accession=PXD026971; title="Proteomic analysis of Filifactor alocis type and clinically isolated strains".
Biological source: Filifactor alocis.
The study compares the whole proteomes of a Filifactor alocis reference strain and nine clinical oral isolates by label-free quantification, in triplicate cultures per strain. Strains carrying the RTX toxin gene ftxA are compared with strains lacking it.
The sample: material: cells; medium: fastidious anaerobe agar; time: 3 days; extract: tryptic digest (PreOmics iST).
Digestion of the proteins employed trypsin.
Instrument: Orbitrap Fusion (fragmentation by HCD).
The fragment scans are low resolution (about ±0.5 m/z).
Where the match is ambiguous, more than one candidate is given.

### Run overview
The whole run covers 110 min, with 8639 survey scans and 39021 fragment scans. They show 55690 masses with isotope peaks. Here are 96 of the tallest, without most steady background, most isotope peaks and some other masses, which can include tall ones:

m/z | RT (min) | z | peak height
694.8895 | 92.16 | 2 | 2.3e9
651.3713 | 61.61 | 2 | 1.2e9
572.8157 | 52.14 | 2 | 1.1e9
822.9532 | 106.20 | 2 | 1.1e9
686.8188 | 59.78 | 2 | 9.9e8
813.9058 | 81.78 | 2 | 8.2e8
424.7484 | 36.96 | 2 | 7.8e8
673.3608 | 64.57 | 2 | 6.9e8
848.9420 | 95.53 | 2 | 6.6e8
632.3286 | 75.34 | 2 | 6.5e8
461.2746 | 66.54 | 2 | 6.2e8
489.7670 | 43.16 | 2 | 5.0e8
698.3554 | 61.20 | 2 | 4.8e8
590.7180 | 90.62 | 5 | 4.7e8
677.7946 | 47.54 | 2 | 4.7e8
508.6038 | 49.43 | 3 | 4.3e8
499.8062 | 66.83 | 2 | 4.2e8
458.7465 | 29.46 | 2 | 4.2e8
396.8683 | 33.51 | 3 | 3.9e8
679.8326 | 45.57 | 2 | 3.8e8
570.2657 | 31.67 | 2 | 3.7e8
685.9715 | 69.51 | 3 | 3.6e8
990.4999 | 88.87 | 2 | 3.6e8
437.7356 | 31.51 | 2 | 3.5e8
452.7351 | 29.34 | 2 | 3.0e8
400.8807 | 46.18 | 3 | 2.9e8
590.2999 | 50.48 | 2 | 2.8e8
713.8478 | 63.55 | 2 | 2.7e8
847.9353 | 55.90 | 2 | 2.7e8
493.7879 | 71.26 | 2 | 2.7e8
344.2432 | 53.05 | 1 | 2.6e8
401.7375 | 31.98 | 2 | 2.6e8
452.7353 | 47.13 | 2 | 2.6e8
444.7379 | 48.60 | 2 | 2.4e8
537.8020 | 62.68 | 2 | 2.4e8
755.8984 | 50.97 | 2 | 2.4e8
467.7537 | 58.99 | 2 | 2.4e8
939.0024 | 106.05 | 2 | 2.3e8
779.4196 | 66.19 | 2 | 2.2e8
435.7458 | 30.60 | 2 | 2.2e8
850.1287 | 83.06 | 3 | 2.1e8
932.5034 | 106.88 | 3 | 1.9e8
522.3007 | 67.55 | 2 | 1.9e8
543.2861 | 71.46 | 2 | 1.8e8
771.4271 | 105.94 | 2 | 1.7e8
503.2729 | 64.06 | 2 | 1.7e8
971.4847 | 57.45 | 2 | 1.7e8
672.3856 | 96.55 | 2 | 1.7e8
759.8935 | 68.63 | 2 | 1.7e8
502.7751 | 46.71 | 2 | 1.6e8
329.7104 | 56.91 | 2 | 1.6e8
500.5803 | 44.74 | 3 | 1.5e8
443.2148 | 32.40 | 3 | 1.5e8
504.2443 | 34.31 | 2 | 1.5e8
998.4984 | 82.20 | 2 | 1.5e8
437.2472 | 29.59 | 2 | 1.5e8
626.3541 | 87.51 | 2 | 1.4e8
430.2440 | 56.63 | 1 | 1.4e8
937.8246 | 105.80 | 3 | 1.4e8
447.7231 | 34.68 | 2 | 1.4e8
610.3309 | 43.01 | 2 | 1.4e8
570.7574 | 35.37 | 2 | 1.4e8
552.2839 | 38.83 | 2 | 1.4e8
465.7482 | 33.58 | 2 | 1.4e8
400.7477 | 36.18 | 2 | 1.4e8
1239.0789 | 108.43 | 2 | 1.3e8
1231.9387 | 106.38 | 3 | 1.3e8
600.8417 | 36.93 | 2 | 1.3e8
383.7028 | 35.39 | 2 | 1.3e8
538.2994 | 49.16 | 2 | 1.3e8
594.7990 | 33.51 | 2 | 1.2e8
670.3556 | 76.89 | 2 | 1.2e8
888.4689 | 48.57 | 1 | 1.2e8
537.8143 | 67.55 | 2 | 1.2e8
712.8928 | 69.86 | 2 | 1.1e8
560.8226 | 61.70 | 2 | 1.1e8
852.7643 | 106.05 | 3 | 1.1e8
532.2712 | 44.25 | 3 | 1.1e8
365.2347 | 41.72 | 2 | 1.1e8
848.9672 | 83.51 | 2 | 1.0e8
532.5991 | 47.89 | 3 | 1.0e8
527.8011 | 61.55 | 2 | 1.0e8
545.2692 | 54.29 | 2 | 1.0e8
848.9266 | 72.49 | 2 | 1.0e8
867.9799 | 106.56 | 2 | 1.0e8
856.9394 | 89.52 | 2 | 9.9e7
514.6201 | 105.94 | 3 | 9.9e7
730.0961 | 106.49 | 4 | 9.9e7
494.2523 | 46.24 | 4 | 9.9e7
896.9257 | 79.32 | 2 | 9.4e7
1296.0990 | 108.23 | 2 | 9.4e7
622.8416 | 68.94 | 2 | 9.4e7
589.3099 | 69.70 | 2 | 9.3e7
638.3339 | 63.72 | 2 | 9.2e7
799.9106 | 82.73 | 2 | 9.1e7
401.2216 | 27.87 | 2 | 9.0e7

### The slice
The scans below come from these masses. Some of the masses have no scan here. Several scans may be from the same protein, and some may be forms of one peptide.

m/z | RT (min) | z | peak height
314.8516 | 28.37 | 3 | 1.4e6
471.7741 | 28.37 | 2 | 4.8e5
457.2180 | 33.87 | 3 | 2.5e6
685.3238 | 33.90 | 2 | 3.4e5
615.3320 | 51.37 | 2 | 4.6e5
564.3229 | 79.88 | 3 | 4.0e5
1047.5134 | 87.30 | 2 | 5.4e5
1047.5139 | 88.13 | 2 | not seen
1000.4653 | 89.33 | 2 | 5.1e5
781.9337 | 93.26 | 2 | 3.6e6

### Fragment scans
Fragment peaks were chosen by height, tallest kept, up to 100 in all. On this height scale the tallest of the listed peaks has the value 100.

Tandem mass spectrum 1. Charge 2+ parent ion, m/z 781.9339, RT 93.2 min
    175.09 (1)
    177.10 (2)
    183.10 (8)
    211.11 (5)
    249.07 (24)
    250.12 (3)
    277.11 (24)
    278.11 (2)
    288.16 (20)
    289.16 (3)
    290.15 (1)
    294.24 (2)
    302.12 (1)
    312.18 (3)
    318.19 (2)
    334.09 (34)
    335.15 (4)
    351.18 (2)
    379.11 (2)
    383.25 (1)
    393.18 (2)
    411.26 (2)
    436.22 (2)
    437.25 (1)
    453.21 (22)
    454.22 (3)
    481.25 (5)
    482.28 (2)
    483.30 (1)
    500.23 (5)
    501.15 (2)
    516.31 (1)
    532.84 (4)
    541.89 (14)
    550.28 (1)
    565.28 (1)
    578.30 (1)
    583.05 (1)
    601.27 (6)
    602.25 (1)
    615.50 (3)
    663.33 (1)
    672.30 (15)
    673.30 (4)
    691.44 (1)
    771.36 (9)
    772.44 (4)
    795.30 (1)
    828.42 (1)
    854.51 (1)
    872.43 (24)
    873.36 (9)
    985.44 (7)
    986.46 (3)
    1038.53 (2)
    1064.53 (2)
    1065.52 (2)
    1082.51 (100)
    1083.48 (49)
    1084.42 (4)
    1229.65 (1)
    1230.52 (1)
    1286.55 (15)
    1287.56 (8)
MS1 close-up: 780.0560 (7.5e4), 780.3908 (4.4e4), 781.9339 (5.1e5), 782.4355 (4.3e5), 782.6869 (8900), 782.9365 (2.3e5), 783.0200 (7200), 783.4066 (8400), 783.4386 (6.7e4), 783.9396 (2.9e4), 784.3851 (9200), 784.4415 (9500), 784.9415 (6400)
Ions assigned:
  175.09 y1+ +R
  288.16 y2+ +L
  500.23 y4+ +PD
  601.27 y5+ +T
  672.30 y6+ +A
  771.36 y7+ +V
  872.43 y8+ +T
  985.44 y9+ +I
  1082.51 y10+ +P
  541.89 y10++
  615.50 y11++ +F
  1286.55 y12+ +G
  277.11 b2+ +YL
  334.09 b3+ +G
  481.25 b4+ +F
  1064.53 y10-H2O+
  532.84 y10-H2O++
  249.07 a2+
  453.21 a4+
  501.15 y4+ iso1
  602.25 y5+ iso1
  772.44 y7+ iso1
  873.36 y8+ iso1
  986.46 y9+ iso1
  1083.48 y10+ iso1
  1287.56 y12+ iso1
Possible sequences: {"YLGFPITVATPDLR": "near certain"}

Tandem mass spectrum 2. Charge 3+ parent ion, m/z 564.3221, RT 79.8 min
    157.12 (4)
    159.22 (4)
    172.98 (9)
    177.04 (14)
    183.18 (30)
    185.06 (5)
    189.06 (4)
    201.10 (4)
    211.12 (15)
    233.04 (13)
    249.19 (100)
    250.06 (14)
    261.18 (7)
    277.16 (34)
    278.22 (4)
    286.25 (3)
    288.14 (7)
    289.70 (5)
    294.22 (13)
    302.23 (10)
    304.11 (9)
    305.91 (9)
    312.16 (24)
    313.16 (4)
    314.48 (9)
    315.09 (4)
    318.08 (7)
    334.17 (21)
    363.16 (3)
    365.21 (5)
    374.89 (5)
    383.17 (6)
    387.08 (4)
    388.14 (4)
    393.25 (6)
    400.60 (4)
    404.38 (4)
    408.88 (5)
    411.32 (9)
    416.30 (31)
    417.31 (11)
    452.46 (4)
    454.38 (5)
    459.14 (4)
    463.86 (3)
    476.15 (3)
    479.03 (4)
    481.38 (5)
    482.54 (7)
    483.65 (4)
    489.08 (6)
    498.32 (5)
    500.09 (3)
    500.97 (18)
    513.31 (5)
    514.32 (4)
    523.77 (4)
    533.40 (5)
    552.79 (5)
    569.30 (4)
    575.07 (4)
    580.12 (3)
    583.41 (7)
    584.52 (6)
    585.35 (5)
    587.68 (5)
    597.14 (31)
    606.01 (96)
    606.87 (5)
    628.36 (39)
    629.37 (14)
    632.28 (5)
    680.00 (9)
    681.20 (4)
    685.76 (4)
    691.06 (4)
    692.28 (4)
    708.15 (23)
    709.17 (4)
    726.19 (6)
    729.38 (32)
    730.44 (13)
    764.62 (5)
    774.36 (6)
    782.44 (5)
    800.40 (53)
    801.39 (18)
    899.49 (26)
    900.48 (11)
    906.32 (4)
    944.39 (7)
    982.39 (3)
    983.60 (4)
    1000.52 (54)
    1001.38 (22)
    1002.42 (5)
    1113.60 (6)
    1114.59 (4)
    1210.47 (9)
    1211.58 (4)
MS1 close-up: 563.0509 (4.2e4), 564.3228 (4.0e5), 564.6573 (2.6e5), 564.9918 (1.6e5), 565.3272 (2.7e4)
Against scan 1, this peptide measures about 128.09 Da heavier. The peaks in common include that scan's b2+ and b3+. Moved by the same mass: scan 1's y2+ to 416.30 (y3+ here), y4+ to 628.36 (y5+ here), y5+ to 729.38 (y6+ here), y6+ to 800.40 (y7+ here), y7+ to 899.49 (y8+ here).
Ions assigned:
  416.30 y3+ +LRK
  628.36 y5+ +PD
  729.38 y6+ +T
  800.40 y7+ +A
  899.49 y8+ +V
  1000.52 y9+ +T
  500.97 y9++
  1113.60 y10+ +I
  606.01 y11++ +P
  708.15 y13++ +GF
  277.16 b2+ +YL
  334.17 b3+ +G
  513.31 y4-H2O+
  774.36 b7-H2O+
  249.19 a2+
  417.31 y3+ iso1
  629.37 y5+ iso1
  730.44 y6+ iso1
  801.39 y7+ iso1
  900.48 y8+ iso1
  1001.38 y9+ iso1
  1114.59 y10+ iso1
Possible sequences: {"YLGFPITVATPDLRK": "near certain"}

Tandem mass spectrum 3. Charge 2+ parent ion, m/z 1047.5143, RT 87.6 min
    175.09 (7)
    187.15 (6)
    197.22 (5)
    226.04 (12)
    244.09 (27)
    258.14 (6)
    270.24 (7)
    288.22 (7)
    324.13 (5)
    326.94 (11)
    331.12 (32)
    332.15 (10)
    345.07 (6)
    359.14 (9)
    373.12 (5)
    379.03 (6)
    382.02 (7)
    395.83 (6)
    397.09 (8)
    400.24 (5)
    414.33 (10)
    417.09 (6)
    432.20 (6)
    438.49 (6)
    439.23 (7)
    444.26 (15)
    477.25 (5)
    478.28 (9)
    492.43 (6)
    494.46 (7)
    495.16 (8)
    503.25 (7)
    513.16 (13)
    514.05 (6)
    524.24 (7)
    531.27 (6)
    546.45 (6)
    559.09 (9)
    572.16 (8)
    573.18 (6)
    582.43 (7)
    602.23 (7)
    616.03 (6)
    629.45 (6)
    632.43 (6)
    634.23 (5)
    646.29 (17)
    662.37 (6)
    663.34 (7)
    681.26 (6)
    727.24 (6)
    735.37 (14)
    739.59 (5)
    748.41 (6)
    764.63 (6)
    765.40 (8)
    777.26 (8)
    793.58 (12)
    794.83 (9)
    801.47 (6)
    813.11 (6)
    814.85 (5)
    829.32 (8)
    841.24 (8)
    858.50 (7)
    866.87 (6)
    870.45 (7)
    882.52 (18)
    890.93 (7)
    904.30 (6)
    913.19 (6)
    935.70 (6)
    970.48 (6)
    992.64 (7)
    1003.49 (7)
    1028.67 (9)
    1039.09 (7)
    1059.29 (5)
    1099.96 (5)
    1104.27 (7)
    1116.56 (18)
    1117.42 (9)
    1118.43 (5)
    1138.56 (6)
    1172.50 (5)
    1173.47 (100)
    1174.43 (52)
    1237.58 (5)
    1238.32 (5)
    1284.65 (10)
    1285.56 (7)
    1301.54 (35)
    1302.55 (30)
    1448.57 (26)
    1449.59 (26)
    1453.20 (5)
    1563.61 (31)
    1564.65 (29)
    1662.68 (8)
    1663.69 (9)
Ions assigned:
  244.09 y2+ +PK
  331.12 y3+ +S
  444.26 y4+ +I
  572.16 y5+ +Q
  735.37 y6+ +Y
  882.52 y7+ +F
  1116.56 y9+ +AY
  559.09 y9++
  1173.47 y10+ +G
  1301.54 y11+ +Q
  1448.57 y12+ +F
  1563.61 y13+ +D
  1662.68 y14+ +V
  175.09 b2+ +SS
  288.22 b3+ +I
  345.07 b4+ +G
  432.20 b5+ +S
  531.27 b6+ +V
  646.29 b7+ +D
  226.04 y2-H2O+
  1284.65 y11-NH3+
  270.24 b3-H2O+
  513.16 b6-H2O+
  503.25 a6+
  765.40 a8+
  514.05 b6-H2O+ iso1
  1117.42 y9+ iso1
  1174.43 y10+ iso1
  1285.56 y11-NH3+ iso1
  1302.55 y11+ iso1
  1449.59 y12+ iso1
  1564.65 y13+ iso1
  1663.69 y14+ iso1
Possible sequences: {"SSIGSVDFQGAYFYQISPK": "near certain"}

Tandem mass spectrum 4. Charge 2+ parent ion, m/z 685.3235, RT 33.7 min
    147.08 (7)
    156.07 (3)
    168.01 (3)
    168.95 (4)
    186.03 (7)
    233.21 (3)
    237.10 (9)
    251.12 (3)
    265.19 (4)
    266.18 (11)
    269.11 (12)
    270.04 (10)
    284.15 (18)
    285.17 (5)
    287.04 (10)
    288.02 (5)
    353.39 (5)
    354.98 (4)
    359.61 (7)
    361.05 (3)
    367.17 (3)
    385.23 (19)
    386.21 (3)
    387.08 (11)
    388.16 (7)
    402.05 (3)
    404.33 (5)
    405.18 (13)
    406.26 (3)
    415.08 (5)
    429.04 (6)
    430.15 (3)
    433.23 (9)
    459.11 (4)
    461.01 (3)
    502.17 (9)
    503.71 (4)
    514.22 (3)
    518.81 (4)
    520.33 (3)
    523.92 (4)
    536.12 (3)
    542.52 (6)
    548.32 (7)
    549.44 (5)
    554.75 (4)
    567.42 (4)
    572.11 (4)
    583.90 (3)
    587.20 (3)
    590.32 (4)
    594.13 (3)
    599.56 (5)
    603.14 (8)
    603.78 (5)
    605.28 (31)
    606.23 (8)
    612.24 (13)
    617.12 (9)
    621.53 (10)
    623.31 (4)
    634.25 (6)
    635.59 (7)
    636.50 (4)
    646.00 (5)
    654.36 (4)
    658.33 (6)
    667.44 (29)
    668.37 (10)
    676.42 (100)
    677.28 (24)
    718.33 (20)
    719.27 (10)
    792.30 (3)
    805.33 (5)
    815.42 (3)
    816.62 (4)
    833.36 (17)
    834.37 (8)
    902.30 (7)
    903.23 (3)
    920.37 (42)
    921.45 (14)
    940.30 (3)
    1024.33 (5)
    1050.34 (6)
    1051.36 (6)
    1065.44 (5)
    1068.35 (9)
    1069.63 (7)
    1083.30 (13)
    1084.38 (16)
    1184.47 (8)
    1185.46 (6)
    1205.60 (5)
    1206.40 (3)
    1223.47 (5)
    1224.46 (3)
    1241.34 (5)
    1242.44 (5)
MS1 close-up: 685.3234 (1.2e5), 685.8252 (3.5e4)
Ions assigned:
  147.08 y1+ +K
  284.15 y2+ +H
  385.23 y3+ +T
  548.32 y4+ +Y
  605.28 y5+ +G
  718.33 y6+ +L
  833.36 y7+ +D
  920.37 y8+ +S
  1184.47 y10+ +TY
  621.53 y11++ +G
  186.03 b2+ +QG
  287.04 b3+ +T
  266.18 y2-H2O+
  367.17 y3-H2O+
  587.20 y5-H2O+
  815.42 y7-H2O+
  902.30 y8-H2O+
  1065.44 y9-H2O+
  168.01 b2-H2O+
  168.95 b2-NH3+
  269.11 b3-H2O+
  433.23 b4-NH3+
  634.25 b6-H2O+
  805.33 b8-NH3+
  1068.35 b10-H2O+
  612.24 b11++ or y11-H2O++
  676.42 prec-H2O++
  386.21 y3+ iso1
  606.23 y5+ iso1
  719.27 y6+ iso1
  834.37 y7+ iso1
  903.23 y8-H2O+ iso1
  921.45 y8+ iso1
  1185.46 y10+ iso1
Possible sequences: {"QGTYSDLGYTHK": "near certain"}

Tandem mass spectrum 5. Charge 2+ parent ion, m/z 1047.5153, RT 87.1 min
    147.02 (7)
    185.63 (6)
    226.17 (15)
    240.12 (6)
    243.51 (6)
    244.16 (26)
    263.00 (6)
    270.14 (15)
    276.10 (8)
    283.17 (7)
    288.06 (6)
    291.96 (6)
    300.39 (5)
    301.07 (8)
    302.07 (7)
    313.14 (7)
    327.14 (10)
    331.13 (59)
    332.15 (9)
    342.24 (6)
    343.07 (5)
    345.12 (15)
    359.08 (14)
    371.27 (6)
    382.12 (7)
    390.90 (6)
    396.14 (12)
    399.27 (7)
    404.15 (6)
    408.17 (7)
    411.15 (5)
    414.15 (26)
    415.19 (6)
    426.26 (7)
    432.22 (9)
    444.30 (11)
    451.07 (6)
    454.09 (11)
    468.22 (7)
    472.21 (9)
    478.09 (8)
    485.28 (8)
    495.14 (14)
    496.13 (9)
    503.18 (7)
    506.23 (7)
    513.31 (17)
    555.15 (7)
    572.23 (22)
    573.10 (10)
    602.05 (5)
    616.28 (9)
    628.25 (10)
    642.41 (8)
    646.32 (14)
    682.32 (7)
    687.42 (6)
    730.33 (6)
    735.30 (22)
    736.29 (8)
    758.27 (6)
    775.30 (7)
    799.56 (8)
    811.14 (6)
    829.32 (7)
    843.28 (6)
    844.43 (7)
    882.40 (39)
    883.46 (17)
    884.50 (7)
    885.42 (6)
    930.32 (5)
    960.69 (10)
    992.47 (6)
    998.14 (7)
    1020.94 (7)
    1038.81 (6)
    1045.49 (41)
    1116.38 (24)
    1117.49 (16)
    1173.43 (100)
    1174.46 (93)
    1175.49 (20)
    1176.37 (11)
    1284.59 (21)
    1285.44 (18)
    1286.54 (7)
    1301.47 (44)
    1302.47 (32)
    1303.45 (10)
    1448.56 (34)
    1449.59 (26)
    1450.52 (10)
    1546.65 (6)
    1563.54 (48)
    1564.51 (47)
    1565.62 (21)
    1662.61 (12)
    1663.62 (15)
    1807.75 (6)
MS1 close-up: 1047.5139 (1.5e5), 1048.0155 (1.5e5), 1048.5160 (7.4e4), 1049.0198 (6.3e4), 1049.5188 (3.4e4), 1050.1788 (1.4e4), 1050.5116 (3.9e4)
Same precursor as scan 3 and at about the same time. The peaks in common include scan 3's y6+, y7+, y9+, y10+, y11+, y12+, y13+ and y14+.
Ions assigned:
  244.16 y2+ +PK
  331.13 y3+ +S
  444.30 y4+ +I
  572.23 y5+ +Q
  735.30 y6+ +Y
  882.40 y7+ +F
  1045.49 y8+ +Y
  1116.38 y9+ +A
  1173.43 y10+ +G
  1301.47 y11+ +Q
  1448.56 y12+ +F
  1563.54 y13+ +D
  1662.61 y14+ +V
  960.69 y17++ +IGS
  288.06 b3+ +SSI
  345.12 b4+ +G
  432.22 b5+ +S
  646.32 b7+ +VD
  226.17 y2-H2O+
  313.14 y3-H2O+
  426.26 y4-H2O+
  555.15 y5-NH3+
  1284.59 y11-NH3+
  1546.65 y13-NH3+
  270.14 b3-H2O+
  327.14 b4-H2O+
  414.15 b5-H2O+
  513.31 b6-H2O+
  628.25 b7-H2O+
  775.30 b8-H2O+
  404.15 a5+
  503.18 a6+
  415.19 b5-H2O+ iso1
  573.10 y5+ iso1
  736.29 y6+ iso1
  883.46 y7+ iso1
  1117.49 y9+ iso1
  1174.46 y10+ iso1
  1285.44 y11-NH3+ iso1
  1302.47 y11+ iso1
  1449.59 y12+ iso1
  1564.51 y13+ iso1
  1663.62 y14+ iso1
Possible sequences: {"SSIGSVDFQGAYFYQISPK": "near certain"}

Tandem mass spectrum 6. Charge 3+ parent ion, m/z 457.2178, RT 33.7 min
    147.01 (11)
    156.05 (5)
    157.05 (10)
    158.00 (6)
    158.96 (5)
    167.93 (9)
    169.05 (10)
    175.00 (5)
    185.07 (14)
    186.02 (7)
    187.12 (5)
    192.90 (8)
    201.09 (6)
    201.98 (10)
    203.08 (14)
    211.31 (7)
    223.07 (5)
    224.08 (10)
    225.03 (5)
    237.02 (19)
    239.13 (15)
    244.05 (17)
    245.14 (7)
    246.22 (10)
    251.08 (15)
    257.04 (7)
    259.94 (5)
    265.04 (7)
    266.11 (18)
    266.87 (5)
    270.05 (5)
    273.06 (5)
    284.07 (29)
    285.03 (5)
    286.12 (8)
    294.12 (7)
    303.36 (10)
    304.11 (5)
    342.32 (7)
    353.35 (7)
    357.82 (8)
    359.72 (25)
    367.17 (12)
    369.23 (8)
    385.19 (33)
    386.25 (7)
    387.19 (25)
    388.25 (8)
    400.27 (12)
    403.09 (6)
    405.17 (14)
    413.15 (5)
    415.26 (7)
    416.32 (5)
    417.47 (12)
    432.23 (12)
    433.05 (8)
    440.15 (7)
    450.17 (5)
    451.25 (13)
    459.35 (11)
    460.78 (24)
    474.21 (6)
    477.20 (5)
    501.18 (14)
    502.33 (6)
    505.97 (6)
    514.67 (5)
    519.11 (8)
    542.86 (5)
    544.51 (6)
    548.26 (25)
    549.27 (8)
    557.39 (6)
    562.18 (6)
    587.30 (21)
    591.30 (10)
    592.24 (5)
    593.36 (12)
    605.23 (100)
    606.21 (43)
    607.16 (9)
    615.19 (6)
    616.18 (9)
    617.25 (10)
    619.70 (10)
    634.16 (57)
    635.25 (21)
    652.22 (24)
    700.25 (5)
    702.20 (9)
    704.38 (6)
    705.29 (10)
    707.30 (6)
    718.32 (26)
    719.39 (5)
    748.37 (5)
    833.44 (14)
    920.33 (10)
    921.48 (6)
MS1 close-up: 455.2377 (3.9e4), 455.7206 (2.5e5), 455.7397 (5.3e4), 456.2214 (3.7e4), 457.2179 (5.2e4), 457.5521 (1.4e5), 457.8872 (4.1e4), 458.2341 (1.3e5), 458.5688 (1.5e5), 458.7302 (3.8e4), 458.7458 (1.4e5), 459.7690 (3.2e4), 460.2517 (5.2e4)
The same neutral mass as scan 4, in a different charge state and at about the same time. Shared peaks include that scan's y1+, y2+, y3+, y4+, y5+, y6+, y7+ and y8+.
Ions assigned:
  147.01 y1+ +K
  284.07 y2+ +H
  385.19 y3+ +T
  548.26 y4+ +Y
  605.23 y5+ +G
  303.36 y5++
  718.32 y6+ +L
  359.72 y6++
  833.44 y7+ +D
  417.47 y7++
  920.33 y8+ +S
  460.78 y8++
  450.17 b4+
  652.22 b6+ +SD
  266.11 y2-H2O+
  367.17 y3-H2O+
  587.30 y5-H2O+
  169.05 b2-NH3+
  270.05 b3-NH3+
  634.16 b6-H2O+
  451.25 prec-H2O+++
  386.25 y3+ iso1
  549.27 y4+ iso1
  606.21 y5+ iso1
  635.25 b6-H2O+ iso1
  719.39 y6+ iso1
  921.48 y8+ iso1
Possible sequences: {"QGTYSDLGYTHK": "near certain"}

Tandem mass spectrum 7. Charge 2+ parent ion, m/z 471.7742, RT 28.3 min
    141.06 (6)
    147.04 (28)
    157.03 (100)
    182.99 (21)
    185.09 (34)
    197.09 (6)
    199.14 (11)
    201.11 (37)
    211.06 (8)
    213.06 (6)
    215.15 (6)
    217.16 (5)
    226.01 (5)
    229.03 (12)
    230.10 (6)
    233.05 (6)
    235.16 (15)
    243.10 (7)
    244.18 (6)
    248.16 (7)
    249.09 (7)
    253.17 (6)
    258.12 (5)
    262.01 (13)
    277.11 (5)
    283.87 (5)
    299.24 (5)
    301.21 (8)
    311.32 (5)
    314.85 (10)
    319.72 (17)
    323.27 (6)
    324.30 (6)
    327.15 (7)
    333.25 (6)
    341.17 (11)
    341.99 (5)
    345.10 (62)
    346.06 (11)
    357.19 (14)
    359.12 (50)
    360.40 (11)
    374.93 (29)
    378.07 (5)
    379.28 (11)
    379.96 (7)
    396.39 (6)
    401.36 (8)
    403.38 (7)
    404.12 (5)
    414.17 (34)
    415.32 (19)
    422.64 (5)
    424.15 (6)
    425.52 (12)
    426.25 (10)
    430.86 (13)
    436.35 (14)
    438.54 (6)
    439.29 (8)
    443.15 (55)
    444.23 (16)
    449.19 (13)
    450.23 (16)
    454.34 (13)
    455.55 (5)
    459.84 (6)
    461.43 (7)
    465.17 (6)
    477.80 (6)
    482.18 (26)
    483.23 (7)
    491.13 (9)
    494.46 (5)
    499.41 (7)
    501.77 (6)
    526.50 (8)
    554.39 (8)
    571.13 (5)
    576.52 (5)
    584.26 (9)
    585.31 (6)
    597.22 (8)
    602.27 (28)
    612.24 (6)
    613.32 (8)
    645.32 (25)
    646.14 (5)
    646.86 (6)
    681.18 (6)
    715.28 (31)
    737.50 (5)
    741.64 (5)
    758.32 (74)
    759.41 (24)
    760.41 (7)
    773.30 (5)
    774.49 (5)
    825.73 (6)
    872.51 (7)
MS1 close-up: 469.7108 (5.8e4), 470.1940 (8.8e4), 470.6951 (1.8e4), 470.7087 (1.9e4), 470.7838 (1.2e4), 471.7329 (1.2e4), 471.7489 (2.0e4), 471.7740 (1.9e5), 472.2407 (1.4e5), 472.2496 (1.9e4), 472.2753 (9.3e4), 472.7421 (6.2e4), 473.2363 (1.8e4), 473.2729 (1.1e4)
Ions assigned:
  147.04 y1+ +K
  248.16 y2+ +T
  345.10 y3+ +P
  482.18 y4+ +H
  645.32 y5+ +Y
  758.32 y6+ +L
  436.35 y7++ +L
  185.09 b2+ +AL
  327.15 y3-H2O+
  465.17 y4-NH3+
  443.15 b4-H2O+
  157.03 a2+
  444.23 b4-H2O+ iso1
  483.23 y4+ iso1
  646.14 y5+ iso1
  759.41 y6+ iso1
Possible sequences: {"ALLYHPTK": "near certain"}

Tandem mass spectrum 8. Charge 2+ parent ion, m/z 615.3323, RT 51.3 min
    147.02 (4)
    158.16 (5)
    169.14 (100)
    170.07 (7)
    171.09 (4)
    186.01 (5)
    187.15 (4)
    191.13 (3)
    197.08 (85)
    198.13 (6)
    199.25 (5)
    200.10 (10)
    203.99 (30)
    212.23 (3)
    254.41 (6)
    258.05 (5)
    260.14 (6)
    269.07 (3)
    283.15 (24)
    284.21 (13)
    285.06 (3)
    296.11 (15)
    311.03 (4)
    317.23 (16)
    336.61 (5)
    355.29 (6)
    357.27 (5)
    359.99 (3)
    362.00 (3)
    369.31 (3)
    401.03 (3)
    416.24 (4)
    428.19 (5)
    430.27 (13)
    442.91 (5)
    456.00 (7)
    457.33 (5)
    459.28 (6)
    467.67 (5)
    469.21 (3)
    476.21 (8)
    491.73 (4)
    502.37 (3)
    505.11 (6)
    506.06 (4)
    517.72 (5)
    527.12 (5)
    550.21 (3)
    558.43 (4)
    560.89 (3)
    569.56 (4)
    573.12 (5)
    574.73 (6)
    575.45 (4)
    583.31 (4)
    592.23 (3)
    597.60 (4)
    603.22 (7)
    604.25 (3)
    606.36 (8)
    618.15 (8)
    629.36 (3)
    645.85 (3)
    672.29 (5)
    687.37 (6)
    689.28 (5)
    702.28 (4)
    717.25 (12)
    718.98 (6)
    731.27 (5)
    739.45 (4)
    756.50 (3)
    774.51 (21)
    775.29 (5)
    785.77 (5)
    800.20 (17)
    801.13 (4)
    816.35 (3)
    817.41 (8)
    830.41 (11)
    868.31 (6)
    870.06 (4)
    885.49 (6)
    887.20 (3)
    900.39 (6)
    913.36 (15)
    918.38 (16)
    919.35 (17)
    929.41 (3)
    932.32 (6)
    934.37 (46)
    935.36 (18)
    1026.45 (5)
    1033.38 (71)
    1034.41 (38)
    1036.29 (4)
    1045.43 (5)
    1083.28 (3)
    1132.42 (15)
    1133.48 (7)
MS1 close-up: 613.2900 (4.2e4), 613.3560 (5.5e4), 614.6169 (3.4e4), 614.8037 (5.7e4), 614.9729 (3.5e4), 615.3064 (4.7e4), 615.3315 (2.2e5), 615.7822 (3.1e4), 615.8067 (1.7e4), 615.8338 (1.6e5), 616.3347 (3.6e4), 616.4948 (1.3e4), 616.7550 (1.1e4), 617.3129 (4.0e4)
Ions assigned:
  147.02 y1+ +K
  203.99 y2+ +G
  317.23 y3+ +I
  430.27 y4+ +L
  687.37 y6+ +EQ
  774.51 y7+ +S
  934.37 y8+ +C[Carbamidomethyl]
  1033.38 y9+ +V
  1132.42 y10+ +V
  197.08 b2+ +PV
  296.11 b3+ +V
  456.00 b4+ +C[Carbamidomethyl]
  672.29 b6+ +SE
  800.20 b7+ +Q
  913.36 b8+ +L
  1026.45 b9+ +I
  186.01 y2-H2O+
  169.14 a2+
  428.19 a4+
  801.13 b7+ iso1
  935.36 y8+ iso1
  1034.41 y9+ iso1
  1133.48 y10+ iso1
Possible sequences: {"PVVC[Carbamidomethyl]SEQLIGK": "near certain"}

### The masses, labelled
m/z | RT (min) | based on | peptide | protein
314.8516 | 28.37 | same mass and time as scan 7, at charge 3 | ALLYHPTK | Beta propeller domain protein (D6GSR2)
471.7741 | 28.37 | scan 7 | ALLYHPTK | Beta propeller domain protein (D6GSR2)
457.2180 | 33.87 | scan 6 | QGTYSDLGYTHK | Beta propeller domain protein (D6GSR2)
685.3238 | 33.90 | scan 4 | QGTYSDLGYTHK | Beta propeller domain protein (D6GSR2)
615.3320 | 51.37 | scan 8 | PVVC[Carbamidomethyl]SEQLIGK | Beta propeller domain protein (D6GSR2)
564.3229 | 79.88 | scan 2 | YLGFPITVATPDLRK | Beta propeller domain protein (D6GSR2)
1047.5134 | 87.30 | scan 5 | SSIGSVDFQGAYFYQISPK | Beta propeller domain protein (D6GSR2)
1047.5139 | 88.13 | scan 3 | SSIGSVDFQGAYFYQISPK | Beta propeller domain protein (D6GSR2)
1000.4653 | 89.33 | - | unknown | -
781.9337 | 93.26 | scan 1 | YLGFPITVATPDLR | Beta propeller domain protein (D6GSR2)

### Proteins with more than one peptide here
- Scans 1, 2, 3, 4, 5, 6, 7 and 8: 6 peptides of Beta propeller domain protein (HMPREF0389_01149, D6GSR2). These scans cover residues 573-603 and 605-638 of its 713 residues.